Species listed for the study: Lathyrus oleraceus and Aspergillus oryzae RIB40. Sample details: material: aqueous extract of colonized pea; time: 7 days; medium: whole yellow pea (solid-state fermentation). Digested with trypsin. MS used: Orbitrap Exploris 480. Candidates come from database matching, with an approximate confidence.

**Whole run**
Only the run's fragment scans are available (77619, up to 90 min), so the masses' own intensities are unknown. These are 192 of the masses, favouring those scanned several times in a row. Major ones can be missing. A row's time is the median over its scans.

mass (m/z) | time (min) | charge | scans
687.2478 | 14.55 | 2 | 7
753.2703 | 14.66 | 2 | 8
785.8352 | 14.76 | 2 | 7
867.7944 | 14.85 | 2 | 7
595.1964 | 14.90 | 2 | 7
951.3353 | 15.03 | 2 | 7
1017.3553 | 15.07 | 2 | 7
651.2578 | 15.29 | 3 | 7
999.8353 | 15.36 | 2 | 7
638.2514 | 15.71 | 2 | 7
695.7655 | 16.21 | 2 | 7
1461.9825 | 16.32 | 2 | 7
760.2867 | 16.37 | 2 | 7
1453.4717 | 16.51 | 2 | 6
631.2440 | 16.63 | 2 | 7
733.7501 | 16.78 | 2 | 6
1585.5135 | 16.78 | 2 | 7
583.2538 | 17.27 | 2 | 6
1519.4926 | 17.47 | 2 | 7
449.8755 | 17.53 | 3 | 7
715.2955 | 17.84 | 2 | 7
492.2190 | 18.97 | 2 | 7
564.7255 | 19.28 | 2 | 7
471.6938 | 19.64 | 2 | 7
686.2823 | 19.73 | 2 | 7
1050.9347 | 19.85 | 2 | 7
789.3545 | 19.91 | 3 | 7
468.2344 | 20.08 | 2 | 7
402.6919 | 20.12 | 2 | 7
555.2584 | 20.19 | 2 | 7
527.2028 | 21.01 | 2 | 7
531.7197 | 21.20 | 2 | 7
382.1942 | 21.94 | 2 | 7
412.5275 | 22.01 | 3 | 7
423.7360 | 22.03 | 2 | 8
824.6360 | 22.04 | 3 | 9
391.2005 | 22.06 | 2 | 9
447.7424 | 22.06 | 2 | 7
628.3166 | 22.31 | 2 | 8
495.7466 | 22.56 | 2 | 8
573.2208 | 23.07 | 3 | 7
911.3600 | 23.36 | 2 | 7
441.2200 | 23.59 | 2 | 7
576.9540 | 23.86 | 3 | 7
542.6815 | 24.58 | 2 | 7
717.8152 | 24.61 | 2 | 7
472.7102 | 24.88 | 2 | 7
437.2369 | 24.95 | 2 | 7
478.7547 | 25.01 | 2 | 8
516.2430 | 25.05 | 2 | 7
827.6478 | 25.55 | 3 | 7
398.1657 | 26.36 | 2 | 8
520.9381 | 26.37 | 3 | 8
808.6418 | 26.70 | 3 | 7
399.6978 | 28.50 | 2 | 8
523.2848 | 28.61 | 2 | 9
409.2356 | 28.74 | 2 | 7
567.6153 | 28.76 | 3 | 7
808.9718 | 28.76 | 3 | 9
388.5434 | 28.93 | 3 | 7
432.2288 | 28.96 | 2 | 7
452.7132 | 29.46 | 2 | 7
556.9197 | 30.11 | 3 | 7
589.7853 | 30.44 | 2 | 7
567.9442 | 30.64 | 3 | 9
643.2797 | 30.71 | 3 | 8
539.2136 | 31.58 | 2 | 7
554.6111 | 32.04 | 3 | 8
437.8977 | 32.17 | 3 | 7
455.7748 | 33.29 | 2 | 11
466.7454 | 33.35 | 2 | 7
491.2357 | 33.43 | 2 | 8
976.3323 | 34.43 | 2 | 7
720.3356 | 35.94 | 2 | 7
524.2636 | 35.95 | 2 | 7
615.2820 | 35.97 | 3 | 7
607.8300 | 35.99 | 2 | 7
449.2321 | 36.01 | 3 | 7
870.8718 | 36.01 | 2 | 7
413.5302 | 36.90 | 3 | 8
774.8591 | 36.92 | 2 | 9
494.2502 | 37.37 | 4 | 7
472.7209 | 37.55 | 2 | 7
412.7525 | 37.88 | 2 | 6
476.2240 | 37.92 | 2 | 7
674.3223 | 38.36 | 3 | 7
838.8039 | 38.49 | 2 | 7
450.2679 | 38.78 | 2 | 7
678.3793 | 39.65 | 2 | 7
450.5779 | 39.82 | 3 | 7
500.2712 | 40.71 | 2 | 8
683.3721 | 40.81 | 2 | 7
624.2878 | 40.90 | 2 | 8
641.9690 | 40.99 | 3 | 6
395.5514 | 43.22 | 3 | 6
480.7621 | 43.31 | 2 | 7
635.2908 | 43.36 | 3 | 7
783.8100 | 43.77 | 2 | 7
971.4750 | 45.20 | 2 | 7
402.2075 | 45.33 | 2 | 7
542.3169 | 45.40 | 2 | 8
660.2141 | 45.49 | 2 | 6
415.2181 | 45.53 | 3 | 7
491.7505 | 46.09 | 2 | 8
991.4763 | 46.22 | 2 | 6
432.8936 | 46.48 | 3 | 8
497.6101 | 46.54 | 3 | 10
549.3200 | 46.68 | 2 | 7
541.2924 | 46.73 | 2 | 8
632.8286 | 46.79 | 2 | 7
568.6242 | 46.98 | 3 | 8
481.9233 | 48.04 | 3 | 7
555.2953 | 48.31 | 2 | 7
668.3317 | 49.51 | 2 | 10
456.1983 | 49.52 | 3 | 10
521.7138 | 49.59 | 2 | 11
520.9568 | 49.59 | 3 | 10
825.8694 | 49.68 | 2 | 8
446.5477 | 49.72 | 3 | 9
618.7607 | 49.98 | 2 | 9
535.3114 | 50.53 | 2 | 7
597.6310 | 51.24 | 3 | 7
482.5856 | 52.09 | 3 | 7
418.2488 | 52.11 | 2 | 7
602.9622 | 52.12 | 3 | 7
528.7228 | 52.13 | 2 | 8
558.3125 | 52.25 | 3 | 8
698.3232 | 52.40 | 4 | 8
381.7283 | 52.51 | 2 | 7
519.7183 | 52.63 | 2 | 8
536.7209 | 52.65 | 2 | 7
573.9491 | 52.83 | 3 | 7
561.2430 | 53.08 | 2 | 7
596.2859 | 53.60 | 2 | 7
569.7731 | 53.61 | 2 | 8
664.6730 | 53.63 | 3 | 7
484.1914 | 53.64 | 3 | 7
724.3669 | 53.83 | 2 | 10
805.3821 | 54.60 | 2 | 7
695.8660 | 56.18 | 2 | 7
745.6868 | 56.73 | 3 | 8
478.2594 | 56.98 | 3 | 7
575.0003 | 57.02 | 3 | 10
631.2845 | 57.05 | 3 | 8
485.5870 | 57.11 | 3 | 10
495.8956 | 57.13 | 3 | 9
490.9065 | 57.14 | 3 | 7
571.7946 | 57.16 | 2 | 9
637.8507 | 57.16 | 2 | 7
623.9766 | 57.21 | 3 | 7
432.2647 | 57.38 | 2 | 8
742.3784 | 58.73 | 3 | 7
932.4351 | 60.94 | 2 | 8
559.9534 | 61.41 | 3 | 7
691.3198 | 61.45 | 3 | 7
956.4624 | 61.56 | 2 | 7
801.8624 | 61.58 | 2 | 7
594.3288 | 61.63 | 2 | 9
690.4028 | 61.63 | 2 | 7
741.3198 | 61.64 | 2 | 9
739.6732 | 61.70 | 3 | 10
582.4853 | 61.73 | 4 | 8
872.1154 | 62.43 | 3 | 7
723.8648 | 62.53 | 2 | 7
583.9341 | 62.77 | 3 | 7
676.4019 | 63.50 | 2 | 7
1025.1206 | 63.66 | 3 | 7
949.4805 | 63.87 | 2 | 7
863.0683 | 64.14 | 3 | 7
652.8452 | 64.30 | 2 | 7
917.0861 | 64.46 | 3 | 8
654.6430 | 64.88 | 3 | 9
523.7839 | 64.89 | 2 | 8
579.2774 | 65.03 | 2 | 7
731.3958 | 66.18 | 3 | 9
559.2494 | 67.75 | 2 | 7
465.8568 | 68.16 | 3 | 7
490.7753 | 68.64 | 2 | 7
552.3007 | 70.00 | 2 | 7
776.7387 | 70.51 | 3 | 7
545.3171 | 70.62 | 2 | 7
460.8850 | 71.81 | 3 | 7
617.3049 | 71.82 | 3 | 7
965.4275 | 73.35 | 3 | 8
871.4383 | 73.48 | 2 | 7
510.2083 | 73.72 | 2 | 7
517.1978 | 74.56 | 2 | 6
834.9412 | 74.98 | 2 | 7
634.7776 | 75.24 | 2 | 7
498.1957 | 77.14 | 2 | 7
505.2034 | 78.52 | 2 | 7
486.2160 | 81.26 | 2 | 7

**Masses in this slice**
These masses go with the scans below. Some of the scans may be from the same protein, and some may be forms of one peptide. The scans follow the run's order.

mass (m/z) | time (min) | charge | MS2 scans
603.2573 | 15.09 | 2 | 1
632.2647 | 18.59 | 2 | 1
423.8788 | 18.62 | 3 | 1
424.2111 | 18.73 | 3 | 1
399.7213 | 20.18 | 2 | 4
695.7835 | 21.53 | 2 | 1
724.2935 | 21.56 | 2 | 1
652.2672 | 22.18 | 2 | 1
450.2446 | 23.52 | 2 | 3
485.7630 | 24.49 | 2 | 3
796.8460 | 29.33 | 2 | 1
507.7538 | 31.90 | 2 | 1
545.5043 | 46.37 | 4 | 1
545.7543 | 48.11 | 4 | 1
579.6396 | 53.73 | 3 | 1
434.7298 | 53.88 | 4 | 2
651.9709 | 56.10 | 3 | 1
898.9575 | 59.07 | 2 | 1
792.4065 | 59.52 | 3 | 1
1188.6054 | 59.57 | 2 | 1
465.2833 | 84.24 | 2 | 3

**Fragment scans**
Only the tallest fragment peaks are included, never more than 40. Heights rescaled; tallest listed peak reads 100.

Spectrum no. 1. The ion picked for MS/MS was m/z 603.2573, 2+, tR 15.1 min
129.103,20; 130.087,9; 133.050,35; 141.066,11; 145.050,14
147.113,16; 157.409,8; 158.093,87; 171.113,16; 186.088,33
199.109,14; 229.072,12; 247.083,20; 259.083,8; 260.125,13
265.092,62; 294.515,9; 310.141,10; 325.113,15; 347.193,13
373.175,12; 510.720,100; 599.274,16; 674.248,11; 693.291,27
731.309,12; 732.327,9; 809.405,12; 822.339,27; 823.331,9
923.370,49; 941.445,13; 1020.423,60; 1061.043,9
Fragment ions: 147.113 is y1 +K; 347.193 is y3 +AE; 693.291 is y6 +C[+57.0215]AD; 822.339 is y7 +E; 923.370 is y8 +T; 1020.423 is y9 +P; 510.720 is y9^2; 186.088 is b2 +NA; 129.103 is y1-H2O; 130.087 is y1-NH3; 158.093 is a2; 171.113 is internal-PT-CO; 199.109 is internal-PT; 674.248 is internal-PTEC[+57.0215]AD
Best hit: NAPTEC[+57.0215]ADAEK
Reliability: very strong, 99%
Protein: DNA, SC111 (AO090701000071, Q2U9D5)

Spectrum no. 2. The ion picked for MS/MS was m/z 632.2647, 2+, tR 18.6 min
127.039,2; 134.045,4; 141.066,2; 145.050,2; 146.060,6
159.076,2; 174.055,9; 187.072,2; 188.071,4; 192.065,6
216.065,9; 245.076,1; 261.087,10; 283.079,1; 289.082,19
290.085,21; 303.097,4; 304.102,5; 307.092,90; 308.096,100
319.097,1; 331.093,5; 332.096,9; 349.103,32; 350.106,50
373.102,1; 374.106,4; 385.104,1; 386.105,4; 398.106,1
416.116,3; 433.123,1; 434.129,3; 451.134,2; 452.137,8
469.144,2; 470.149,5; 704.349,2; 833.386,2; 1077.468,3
Fragment ions: 704.349 is y6; 833.386 is y7 +E; 1077.468 is y9 +DE; 187.072 is b2 +GE; 159.076 is a2
Best hit: GEDEEEEEVAK
Reliability: weak, 45%
Protein: Proteasome subunit alpha type (AO090003000005, Q2UMH0), if the peptide is right

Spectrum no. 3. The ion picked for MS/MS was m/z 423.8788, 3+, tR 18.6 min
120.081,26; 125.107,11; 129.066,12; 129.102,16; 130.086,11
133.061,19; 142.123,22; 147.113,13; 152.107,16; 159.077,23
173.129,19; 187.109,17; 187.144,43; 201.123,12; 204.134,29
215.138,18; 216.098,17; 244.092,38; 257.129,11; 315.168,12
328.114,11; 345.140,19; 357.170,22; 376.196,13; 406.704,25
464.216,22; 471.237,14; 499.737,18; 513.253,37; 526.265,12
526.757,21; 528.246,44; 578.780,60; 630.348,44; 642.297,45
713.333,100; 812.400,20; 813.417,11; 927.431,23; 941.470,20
Fragment ions: 376.196 is y3 +NSR; 513.253 is y4 +H; 257.129 is y4^2; 642.297 is y5 +E; 713.333 is y6 +A; 357.170 is y6^2; 812.400 is y7 +V; 406.704 is y7^2; 927.431 is y8 +D; 464.216 is y8^2; 499.737 is y9^2 +A; 528.246 is y10^2 +G; 578.780 is y11^2 +T; 215.138 is b2 +LT; 187.144 is a2; 129.066 is internal-GA; 159.077 is internal-TG; 244.092 is internal-GAD; 345.140 is internal-TGAD
Best hit: LTGADVAEHNSR
Reliability: very strong, 99%
Protein: L-lactate dehydrogenase (cytochrome) (AO090102000252, Q2UAT2)

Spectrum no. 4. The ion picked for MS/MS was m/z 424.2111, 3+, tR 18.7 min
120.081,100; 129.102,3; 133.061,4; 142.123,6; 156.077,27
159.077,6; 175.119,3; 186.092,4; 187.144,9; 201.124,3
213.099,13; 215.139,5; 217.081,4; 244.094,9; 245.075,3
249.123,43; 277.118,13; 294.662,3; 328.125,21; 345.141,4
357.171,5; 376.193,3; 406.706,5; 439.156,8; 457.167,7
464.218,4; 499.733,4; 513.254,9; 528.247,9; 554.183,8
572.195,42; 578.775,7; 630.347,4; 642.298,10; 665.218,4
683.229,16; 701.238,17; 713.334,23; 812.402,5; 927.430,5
Fragment ions: 175.119 is y1 +R; 376.193 is y3 +NS; 513.254 is y4 +H; 642.298 is y5 +E; 713.334 is y6 +A; 357.171 is y6^2; 812.402 is y7 +V; 406.706 is y7^2; 927.430 is y8 +D; 464.218 is y8^2; 499.733 is y9^2 +A; 528.247 is y10^2 +G; 578.775 is y11^2 +T; 215.139 is b2 +LT; 187.144 is a2; 244.094 is internal-GAD; 345.141 is internal-TGAD
Best hit: LTGADVAEHNSR selected as M+1
Reliability: very strong, 99%
Protein: L-lactate dehydrogenase (cytochrome) (AO090102000252, Q2UAT2)

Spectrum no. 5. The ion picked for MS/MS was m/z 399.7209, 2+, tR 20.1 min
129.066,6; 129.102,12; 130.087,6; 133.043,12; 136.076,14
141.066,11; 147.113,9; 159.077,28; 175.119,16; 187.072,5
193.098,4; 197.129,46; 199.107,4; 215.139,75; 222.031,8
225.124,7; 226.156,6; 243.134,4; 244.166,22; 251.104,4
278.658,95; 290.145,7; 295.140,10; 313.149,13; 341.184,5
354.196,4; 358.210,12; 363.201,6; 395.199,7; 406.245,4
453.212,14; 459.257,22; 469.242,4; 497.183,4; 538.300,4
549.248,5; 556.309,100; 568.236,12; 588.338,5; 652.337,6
Fragment ions: 147.113 is y1 +K; 244.166 is y2 +P; 358.210 is y3 +N; 459.257 is y4 +T; 556.309 is y5 +P; 278.658 is y5^2; 243.134 is b2 +EL; 652.337 is b6; 129.102 is y1-H2O; 130.087 is y1-NH3; 226.156 is y2-H2O; 341.184 is y3-NH3; 538.300 is y5-H2O; 225.124 is b2-H2O; 215.139 is a2; 199.107 is internal-PT; 295.140 is internal-PTN-H2O; 313.149 is internal-PTN
Best hit: ELPTNPK
Reliability: very strong, 99%
Protein: Elongation factor 1-beta (AO090038000287, Q2U2W9)

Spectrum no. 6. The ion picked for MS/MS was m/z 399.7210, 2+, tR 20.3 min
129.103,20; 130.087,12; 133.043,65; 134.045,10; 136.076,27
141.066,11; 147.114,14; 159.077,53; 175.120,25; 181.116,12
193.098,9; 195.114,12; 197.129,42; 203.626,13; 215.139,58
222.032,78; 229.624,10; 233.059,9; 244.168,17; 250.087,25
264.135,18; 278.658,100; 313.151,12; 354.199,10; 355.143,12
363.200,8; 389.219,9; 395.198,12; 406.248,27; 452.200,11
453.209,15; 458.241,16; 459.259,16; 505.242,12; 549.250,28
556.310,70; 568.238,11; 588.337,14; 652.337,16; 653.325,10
Same precursor as scan 5 and at about the same time. Recurring here: scan 5's b6, y1, y2, y4, y5 and y5^2.
Fragment ions: 147.114 is y1 +K; 244.168 is y2 +P; 459.259 is y4 +TN; 556.310 is y5 +P; 278.658 is y5^2; 652.337 is b6; 129.103 is y1-H2O; 130.087 is y1-NH3; 215.139 is a2; 313.151 is internal-PTN
Best hit: ELPTNPK
Reliability: strong, 85%
Protein: Elongation factor 1-beta (AO090038000287, Q2U2W9)

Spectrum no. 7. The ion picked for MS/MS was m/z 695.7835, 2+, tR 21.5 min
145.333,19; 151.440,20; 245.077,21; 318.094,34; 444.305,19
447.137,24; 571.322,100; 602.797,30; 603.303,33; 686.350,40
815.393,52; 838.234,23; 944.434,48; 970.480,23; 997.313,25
Fragment ions: 571.322 is y5; 686.350 is y6 +D; 815.393 is y7 +E; 944.434 is y8 +E; 318.094 is b3 +SDD; 447.137 is b4 +E; 245.077 is internal-DE
Best hit: SDDEEEDPEVAR
Reliability: strong, 90%
Protein: Elongation factor 1-beta (AO090038000287, Q2U2W9)

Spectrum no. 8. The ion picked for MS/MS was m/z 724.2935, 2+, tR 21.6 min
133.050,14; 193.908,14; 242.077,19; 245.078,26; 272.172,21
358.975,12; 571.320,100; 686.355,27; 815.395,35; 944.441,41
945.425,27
Relative to scan 7, the neutral mass is about 57.02 Da heavier. Shared peaks include that scan's y5, y6, y7 and y8.
Fragment ions: 571.320 is y5; 686.355 is y6 +D; 815.395 is y7 +E; 944.441 is y8 +E; 242.077 is b3-H2O; 245.078 is internal-DE
Best hit: GSDDEEEDPEVAR
Reliability: strong, 90%
Protein: Elongation factor 1-beta (AO090038000287, Q2U2W9)

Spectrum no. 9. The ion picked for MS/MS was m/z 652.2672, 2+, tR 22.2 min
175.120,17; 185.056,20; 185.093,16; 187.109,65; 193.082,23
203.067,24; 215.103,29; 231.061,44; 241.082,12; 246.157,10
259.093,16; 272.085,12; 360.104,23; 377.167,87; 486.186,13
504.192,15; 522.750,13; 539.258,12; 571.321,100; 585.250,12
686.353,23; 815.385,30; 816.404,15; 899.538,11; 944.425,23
Compared with scan 7, this peptide measures about 87.03 Da lighter. Recurring here: that scan's y5, y6, y7 and y8. Moved by the same mass: scan 7's b3 to 231.061 (b2 here), b4 to 360.104 (b3 here).
Fragment ions: 175.120 is y1 +R; 246.157 is y2 +A; 571.321 is y5 +PEV; 686.353 is y6 +D; 815.385 is y7 +E; 944.425 is y8 +E; 231.061 is b2 +DD; 360.104 is b3 +E; 203.067 is a2; 241.082 is internal-EE-H2O; 259.093 is internal-EE
Best hit: DDEEEDPEVAR
Reliability: very strong, 99%
Protein: Elongation factor 1-beta (AO090038000287, Q2U2W9)

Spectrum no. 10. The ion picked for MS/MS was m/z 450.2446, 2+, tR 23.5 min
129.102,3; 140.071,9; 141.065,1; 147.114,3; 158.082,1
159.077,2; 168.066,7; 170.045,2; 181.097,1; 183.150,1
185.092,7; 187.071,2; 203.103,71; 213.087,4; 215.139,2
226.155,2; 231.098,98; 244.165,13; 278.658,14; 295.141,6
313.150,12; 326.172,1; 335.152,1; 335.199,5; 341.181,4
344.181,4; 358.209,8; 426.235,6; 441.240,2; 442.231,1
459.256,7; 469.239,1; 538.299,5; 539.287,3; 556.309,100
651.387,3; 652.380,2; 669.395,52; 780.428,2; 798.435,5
Compared with scan 6, the neutral mass is about 101.05 Da heavier. The peaks in common include scan 6's y1, y2, y4, y5 and y5^2.
Fragment ions: 147.114 is y1 +K; 244.165 is y2 +P; 358.209 is y3 +N; 459.256 is y4 +T; 556.309 is y5 +P; 278.658 is y5^2; 669.395 is y6 +L; 335.199 is y6^2; 798.435 is y7 +E; 231.098 is b2 +TE; 344.181 is b3 +L; 129.102 is y1-H2O; 226.155 is y2-H2O; 341.181 is y3-NH3; 442.231 is y4-NH3; 538.299 is y5-H2O; 539.287 is y5-NH3; 651.387 is y6-H2O; 780.428 is y7-H2O; 213.087 is b2-H2O; 326.172 is b3-H2O; 203.103 is a2; 295.141 is internal-PTN-H2O; 313.150 is internal-PTN; 426.235 is internal-LPTN
Best hit: TELPTNPK
Reliability: very strong, 99%
Protein: Elongation factor 1-beta (AO090038000287, Q2U2W9)

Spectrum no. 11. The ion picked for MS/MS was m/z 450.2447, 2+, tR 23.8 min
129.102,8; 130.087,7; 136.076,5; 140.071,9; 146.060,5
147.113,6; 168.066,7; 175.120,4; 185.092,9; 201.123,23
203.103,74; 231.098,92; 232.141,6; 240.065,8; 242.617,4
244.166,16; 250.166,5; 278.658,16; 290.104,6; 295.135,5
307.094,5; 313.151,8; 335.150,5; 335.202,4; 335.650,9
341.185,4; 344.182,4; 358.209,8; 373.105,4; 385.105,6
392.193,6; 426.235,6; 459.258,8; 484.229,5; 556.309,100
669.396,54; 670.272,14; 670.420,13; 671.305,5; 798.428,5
The same precursor as scan 10 and at about the same time. Recurring here: that scan's y2, y3, y4, y5, y5^2, y6, y6^2 and y7.
Fragment ions: 147.113 is y1 +K; 244.166 is y2 +P; 358.209 is y3 +N; 459.258 is y4 +T; 556.309 is y5 +P; 278.658 is y5^2; 669.396 is y6 +L; 335.202 is y6^2; 798.428 is y7 +E; 231.098 is b2 +TE; 344.182 is b3 +L; 129.102 is y1-H2O; 130.087 is y1-NH3; 341.185 is y3-NH3; 203.103 is a2; 313.151 is internal-PTN; 426.235 is internal-LPTN
Best hit: TELPTNPK
Reliability: very strong, 99%
Protein: Elongation factor 1-beta (AO090038000287, Q2U2W9)

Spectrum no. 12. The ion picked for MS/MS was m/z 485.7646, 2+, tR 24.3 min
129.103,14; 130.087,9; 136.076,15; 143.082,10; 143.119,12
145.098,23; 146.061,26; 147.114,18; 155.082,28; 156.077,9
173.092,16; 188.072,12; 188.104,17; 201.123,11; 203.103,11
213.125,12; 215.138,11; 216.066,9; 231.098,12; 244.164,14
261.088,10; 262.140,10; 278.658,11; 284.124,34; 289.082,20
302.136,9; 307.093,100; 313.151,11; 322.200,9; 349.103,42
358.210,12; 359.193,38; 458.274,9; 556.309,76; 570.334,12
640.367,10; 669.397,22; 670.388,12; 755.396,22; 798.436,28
Against scan 11, the neutral mass is about 71.04 Da heavier. Recurring here: that scan's y1, y2, y3, y5, y5^2, y6 and y7. Moved by the same mass: scan 11's b2 to 302.136 (b3 here).
Fragment ions: 147.114 is y1 +K; 244.164 is y2 +P; 358.210 is y3 +N; 556.309 is y5 +PT; 278.658 is y5^2; 669.397 is y6 +L; 798.436 is y7 +E; 173.092 is b2 +AT; 302.136 is b3 +E; 129.103 is y1-H2O; 130.087 is y1-NH3; 155.082 is b2-H2O; 284.124 is b3-H2O; 145.098 is a2; 313.151 is internal-PTN
Best hit: ATELPTNPK
Reliability: very strong, 99%
Protein: Elongation factor 1-beta (AO090038000287, Q2U2W9)

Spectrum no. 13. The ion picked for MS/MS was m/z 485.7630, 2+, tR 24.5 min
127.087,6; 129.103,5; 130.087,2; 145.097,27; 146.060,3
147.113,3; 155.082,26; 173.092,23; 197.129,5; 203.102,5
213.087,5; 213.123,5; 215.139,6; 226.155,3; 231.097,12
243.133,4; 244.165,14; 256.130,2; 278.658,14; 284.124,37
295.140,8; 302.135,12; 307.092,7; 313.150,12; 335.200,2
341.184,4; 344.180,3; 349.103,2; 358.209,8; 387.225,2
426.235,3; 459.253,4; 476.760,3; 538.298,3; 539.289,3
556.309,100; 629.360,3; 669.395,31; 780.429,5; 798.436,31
The same precursor as scan 12 and at about the same time. Shared peaks include that scan's b3, y1, y2, y3, y5, y5^2, y6 and y7.
Fragment ions: 147.113 is y1 +K; 244.165 is y2 +P; 358.209 is y3 +N; 459.253 is y4 +T; 556.309 is y5 +P; 278.658 is y5^2; 669.395 is y6 +L; 335.200 is y6^2; 798.436 is y7 +E; 173.092 is b2 +AT; 302.135 is b3 +E; 129.103 is y1-H2O; 130.087 is y1-NH3; 226.155 is y2-H2O; 341.184 is y3-NH3; 538.298 is y5-H2O; 780.429 is y7-H2O; 155.082 is b2-H2O; 284.124 is b3-H2O; 145.097 is a2; 476.760 is precursor-H2O^2; 203.102 is internal-TE-CO; 213.087 is internal-TE-H2O; 215.139 is internal-EL-CO; 231.097 is internal-TE; 243.133 is internal-EL; 295.140 is internal-PTN-H2O; 313.150 is internal-PTN; 344.180 is internal-TEL; 426.235 is internal-LPTN
Best hit: ATELPTNPK
Reliability: very strong, 99%
Protein: Elongation factor 1-beta (AO090038000287, Q2U2W9)

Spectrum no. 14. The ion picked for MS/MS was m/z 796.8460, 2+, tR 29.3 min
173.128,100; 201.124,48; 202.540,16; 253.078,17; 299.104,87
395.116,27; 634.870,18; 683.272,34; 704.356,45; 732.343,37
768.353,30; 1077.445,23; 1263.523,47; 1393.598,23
Fragment ions: 704.356 is y6; 1077.445 is y9 +DEE; 1263.523 is y11 +GE; 201.124 is b2 +SL; 173.128 is a2
Best hit: SLEGEDEEEEEVAK
Reliability: strong, 90%
Protein: Proteasome subunit alpha type (AO090003000005, Q2UMH0)

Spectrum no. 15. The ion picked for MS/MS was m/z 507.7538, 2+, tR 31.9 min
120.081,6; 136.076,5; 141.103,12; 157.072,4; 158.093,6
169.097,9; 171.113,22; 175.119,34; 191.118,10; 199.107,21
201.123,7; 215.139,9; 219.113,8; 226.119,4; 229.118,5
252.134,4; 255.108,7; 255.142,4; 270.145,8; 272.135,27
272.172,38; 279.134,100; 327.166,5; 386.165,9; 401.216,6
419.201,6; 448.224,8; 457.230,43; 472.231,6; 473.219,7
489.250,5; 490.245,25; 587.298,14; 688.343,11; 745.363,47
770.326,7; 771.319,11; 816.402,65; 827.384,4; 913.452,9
Fragment ions: 175.119 is y1 +R; 272.172 is y2 +P; 401.216 is y3 +E; 587.298 is y4 +W; 688.343 is y5 +T; 745.363 is y6 +G; 816.402 is y7 +A; 913.452 is y8 +P; 457.230 is y8^2; 199.107 is b2 +TP; 270.145 is b3 +A; 327.166 is b4 +G; 158.093 is y1-NH3; 255.142 is y2-NH3; 448.224 is y8-H2O^2; 252.134 is b3-H2O; 171.113 is a2; 141.103 is internal-PA-CO; 169.097 is internal-PA; 226.119 is internal-PAG
Best hit: TPAGTWEPR
Reliability: very strong, 99%
Protein: DNA, SC005 (AO090005000871, Q2URD6)

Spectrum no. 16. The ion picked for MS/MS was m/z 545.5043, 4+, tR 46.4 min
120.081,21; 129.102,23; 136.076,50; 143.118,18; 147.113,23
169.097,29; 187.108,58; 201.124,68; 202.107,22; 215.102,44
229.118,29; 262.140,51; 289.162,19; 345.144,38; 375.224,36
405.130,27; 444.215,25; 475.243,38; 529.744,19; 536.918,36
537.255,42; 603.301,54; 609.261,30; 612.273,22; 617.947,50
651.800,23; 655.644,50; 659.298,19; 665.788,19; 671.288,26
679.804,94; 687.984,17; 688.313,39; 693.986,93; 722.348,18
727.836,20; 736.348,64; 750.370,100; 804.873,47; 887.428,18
Fragment ions: 289.162 is y3 +GGR; 475.243 is y4 +W; 603.301 is y5 +Q; 750.370 is y6 +F; 887.428 is y7 +H; 444.215 is y7^2; 529.744 is y9^2 +NG; 679.804 is y12^2 +GNE; 736.348 is y13^2 +I; 804.873 is y14^2 +H; 536.918 is y14^3; 617.947 is y16^3 +NE; 655.644 is y17^3 +L; 693.986 is y18^3 +D; 215.102 is b2 +VD; 671.288 is y12-NH3^2; 727.836 is y13-NH3^2; 187.108 is a2; 201.124 is internal-DL-CO; 229.118 is internal-DL; 120.081 is F immonium; 537.255 is y14^3 isotope
Best hit: VDLNEHIGNENGHFQWGGR
Reliability: very strong, 99%
Protein: DNA, SC005 (AO090005000871, Q2URD6)

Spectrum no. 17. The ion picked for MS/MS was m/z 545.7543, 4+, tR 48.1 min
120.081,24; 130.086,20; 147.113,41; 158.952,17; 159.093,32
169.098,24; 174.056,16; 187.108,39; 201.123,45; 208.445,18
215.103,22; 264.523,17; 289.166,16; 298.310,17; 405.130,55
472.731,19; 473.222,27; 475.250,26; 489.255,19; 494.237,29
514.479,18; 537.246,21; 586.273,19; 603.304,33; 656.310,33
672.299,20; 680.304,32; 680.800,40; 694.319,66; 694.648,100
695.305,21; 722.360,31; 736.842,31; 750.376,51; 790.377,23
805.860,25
Against scan 16, the neutral mass is about 1.00 Da heavier. Recurring here: that scan's b2, y3, y4, y5 and y6. Shifted by that mass, divided by the ion's charge: scan 16's y12^2 to 680.304, y13^2 to 736.842, y14^3 to 537.246, y18^3 to 694.319.
Fragment ions: 289.166 is y3 +GGR; 475.250 is y4 +W; 603.304 is y5 +Q; 750.376 is y6 +F; 472.731 is y8^2 +GH; 680.304 is y12^2; 736.842 is y13^2 +I; 537.246 is y14^3 +H; 694.319 is y18^3; 215.103 is b2 +VD; 586.273 is y5-NH3; 187.108 is a2; 494.237 is internal-LNEH; 120.081 is F immonium; 159.093 is W immonium; 680.800 is y12^2 isotope; 694.648 is y18^3 isotope
Best hit: VDLNEHIGNEN[+0.9840]GHFQWGGR
Reliability: strong, 85%
Other contenders: VDLNEHIGN[+0.9840]ENGHFQWGGR, very weak, 10%
Protein: DNA, SC005 (AO090005000871, Q2URD6)

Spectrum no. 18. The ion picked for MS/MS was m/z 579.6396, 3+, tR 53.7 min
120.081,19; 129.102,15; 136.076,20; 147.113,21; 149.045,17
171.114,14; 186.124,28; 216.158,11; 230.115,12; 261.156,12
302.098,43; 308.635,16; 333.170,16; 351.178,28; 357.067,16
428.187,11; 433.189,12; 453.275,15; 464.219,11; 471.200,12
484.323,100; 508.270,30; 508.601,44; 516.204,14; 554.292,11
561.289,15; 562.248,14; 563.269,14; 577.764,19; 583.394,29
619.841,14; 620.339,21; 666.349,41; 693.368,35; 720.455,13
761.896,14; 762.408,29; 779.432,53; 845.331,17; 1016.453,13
Fragment ions: 484.323 is y4; 583.394 is y5 +V; 720.455 is y6 +H; 453.275 is y9^2 +GGA; 619.841 is y12^2 +GFE; 693.368 is y13^2 +F; 761.896 is y14^2 +H; 508.270 is y14^3; 351.178 is b3 +NVH; 1016.453 is b10; 333.170 is b3-H2O; 186.124 is a2; 120.081 is F immonium; 508.601 is y14^3 isotope; 620.339 is y12^2 isotope
Best hit: NVHFGFEGGAHVPVLR selected as M+1
Reliability: strong, 90%
Protein: DNA, SC005 (AO090005000871, Q2URD6)

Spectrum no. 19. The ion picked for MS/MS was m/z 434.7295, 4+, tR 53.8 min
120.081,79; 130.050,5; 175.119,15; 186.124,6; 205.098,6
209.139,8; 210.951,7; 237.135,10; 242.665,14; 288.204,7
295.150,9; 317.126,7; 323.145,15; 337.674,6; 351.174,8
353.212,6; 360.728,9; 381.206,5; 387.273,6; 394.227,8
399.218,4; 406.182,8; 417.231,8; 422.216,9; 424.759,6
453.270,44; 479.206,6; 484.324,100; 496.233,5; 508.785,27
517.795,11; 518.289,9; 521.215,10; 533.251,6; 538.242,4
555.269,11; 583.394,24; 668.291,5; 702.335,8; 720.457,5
Fragment ions: 175.119 is y1 +R; 288.204 is y2 +L; 387.273 is y3 +V; 484.324 is y4 +P; 242.665 is y4^2; 583.394 is y5 +V; 720.457 is y6 +H; 360.728 is y6^2; 424.759 is y8^2 +GA; 453.270 is y9^2 +G; 517.795 is y10^2 +E; 351.174 is b3 +NVH; 555.269 is b5 +FG; 702.335 is b6 +F; 508.785 is y10-H2O^2; 538.242 is b5-NH3; 186.124 is a2; 205.098 is internal-FG; 209.139 is internal-VH-CO; 237.135 is internal-VH; 323.145 is internal-GGAH; 120.081 is F immonium
Best hit: NVHFGFEGGAHVPVLR
Reliability: very strong, 99%
Protein: DNA, SC005 (AO090005000871, Q2URD6)

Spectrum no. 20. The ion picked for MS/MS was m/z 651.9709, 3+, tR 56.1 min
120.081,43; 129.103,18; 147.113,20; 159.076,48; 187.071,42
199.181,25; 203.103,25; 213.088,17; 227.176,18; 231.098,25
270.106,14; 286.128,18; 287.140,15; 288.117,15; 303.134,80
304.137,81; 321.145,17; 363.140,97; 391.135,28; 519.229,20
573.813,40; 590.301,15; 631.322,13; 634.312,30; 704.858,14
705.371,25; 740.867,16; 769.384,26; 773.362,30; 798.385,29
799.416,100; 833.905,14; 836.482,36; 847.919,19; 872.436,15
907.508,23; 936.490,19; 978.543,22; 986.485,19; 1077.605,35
Fragment ions: 147.113 is y1 +K; 799.416 is y7; 936.490 is y8 +H; 573.813 is y10^2 +PI; 631.322 is y11^2 +D; 704.858 is y12^2 +F; 769.384 is y13^2 +E; 833.905 is y14^2 +E; 187.071 is b2 +DA; 288.117 is b3 +T; 129.103 is y1-H2O; 270.106 is b3-H2O; 159.076 is a2; 120.081 is F immonium
Best hit: DATEEFDPIHPPDTLEK
Reliability: very strong, 99%
Protein: L-lactate dehydrogenase (cytochrome) (AO090102000252, Q2UAT2)

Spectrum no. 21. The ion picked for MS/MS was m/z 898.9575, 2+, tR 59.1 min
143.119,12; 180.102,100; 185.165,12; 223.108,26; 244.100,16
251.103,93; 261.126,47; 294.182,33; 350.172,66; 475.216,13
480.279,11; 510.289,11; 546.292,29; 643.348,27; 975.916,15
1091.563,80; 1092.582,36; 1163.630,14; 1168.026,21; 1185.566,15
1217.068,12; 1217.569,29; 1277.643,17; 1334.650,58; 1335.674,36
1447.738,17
Fragment ions: 294.182 is y2 +FK; 1091.563 is y10; 546.292 is y10^2; 1277.643 is y12 +DA; 1334.650 is y13 +G; 1447.738 is y14 +I; 251.103 is b2 +SY; 350.172 is b3 +V; 223.108 is a2
Best hit: SYVIGDAPSQADVVTFK
Reliability: strong, 90%
Protein: Elongation factor 1-beta (AO090038000287, Q2U2W9)

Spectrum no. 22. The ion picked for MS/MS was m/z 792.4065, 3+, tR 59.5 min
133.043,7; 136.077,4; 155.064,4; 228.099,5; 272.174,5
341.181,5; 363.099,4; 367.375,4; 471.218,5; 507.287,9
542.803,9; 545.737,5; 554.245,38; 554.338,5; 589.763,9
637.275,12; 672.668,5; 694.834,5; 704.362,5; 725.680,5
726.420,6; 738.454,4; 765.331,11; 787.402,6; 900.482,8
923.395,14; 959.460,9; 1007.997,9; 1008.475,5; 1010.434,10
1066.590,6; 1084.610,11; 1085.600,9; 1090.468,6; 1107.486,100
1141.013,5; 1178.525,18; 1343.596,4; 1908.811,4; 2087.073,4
Fragment ions: 637.275 is y5; 765.331 is y6 +Q; 923.395 is y8 +SA; 1010.434 is y9 +S; 1107.486 is y10 +P; 554.245 is y10^2; 1178.525 is y11 +A; 589.763 is y11^2; 787.402 is b8; 900.482 is b9 +I; 1084.610 is b11 +IA; 2087.073 is b21; 1090.468 is y10-NH3; 545.737 is y10-NH3^2; 228.099 is b3-H2O; 341.181 is b4-H2O; 1066.590 is b11-H2O; 471.218 is internal-PSSAQ; 133.043 is C(cam) immonium
Best hit: GTSITAQQIIAIAPSSAQSC[+57.0215]TNR
Reliability: strong, 90%
Protein: DNA, SC111 (AO090701000071, Q2U9D5)

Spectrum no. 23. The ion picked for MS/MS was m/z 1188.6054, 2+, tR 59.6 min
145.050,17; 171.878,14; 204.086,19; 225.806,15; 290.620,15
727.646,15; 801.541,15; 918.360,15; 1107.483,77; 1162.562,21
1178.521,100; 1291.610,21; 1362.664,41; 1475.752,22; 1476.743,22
Fragment ions: 1107.483 is y10; 1178.521 is y11 +A; 1291.610 is y12 +I; 1362.664 is y13 +A; 1475.752 is y14 +I; 1476.743 is y14 isotope
Best hit: GTSITAQQIIAIAPSSAQSC[+57.0215]TNR selected as M+1
Reliability: weak, 60%
Protein: DNA, SC111 (AO090701000071, Q2U9D5), if the peptide is right

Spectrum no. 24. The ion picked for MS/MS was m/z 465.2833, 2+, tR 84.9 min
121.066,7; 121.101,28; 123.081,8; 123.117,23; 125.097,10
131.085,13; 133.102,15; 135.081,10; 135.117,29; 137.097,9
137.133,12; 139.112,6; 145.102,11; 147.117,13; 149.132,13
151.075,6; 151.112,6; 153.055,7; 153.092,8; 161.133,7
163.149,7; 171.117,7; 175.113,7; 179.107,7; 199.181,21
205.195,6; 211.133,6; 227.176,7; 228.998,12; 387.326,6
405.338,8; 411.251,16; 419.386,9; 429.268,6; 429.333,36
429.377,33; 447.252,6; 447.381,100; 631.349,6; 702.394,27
Fragment ions: none made
Best hit: unassigned

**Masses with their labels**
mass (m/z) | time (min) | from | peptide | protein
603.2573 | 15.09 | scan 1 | NAPTEC[+57.0215]ADAEK | DNA, SC111 (Q2U9D5)
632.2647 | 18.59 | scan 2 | GEDEEEEEVAK (only a guess) | Proteasome subunit alpha type (Q2UMH0), if the peptide is right
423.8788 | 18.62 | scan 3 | LTGADVAEHNSR | L-lactate dehydrogenase (cytochrome) (Q2UAT2)
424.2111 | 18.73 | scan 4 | LTGADVAEHNSR selected as M+1 | L-lactate dehydrogenase (cytochrome) (Q2UAT2)
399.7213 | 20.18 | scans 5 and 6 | ELPTNPK | Elongation factor 1-beta (Q2U2W9)
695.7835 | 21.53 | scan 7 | SDDEEEDPEVAR | Elongation factor 1-beta (Q2U2W9)
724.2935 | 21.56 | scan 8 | GSDDEEEDPEVAR | Elongation factor 1-beta (Q2U2W9)
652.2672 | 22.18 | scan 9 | DDEEEDPEVAR | Elongation factor 1-beta (Q2U2W9)
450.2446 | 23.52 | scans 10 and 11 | TELPTNPK | Elongation factor 1-beta (Q2U2W9)
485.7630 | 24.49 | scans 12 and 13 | ATELPTNPK | Elongation factor 1-beta (Q2U2W9)
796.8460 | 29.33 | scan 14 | SLEGEDEEEEEVAK | Proteasome subunit alpha type (Q2UMH0)
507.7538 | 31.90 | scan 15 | TPAGTWEPR | DNA, SC005 (Q2URD6)
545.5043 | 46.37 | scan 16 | VDLNEHIGNENGHFQWGGR | DNA, SC005 (Q2URD6)
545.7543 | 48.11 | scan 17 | VDLNEHIGNEN[+0.9840]GHFQWGGR (site uncertain) | DNA, SC005 (Q2URD6)
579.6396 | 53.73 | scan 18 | NVHFGFEGGAHVPVLR selected as M+1 | DNA, SC005 (Q2URD6)
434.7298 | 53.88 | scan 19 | NVHFGFEGGAHVPVLR | DNA, SC005 (Q2URD6)
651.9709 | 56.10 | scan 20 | DATEEFDPIHPPDTLEK | L-lactate dehydrogenase (cytochrome) (Q2UAT2)
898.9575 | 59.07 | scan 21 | SYVIGDAPSQADVVTFK | Elongation factor 1-beta (Q2U2W9)
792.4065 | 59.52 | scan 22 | GTSITAQQIIAIAPSSAQSC[+57.0215]TNR | DNA, SC111 (Q2U9D5)
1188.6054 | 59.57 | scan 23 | GTSITAQQIIAIAPSSAQSC[+57.0215]TNR selected as M+1 (uncertain) | DNA, SC111 (Q2U9D5), if the peptide is right
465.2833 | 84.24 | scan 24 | unknown | -

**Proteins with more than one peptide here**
- Scans 1 and 22: 2 peptides of DNA, SC111 (AO090701000071, Q2U9D5). These scans cover residues 34-56 and 60-70 of its 132 residues. Scan 23 may belong here too.
- Scans 3, 4 and 20: 2 peptides of L-lactate dehydrogenase (cytochrome) (AO090102000252, Q2UAT2). These scans cover residues 6-17 and 69-85 of its 517 residues.
- Scans 5, 6, 7, 8, 9, 10, 11, 12, 13 and 21: 7 peptides of Elongation factor 1-beta (AO090038000287, Q2U2W9). These scans cover residues 23-39, 85-93 and 107-119 of its 228 residues.
- Scans 15, 16, 17, 18 and 19: 3 peptides of DNA, SC005 (AO090005000871, Q2URD6). These scans cover residues 33-51, 59-74 and 79-87 of its 106 residues.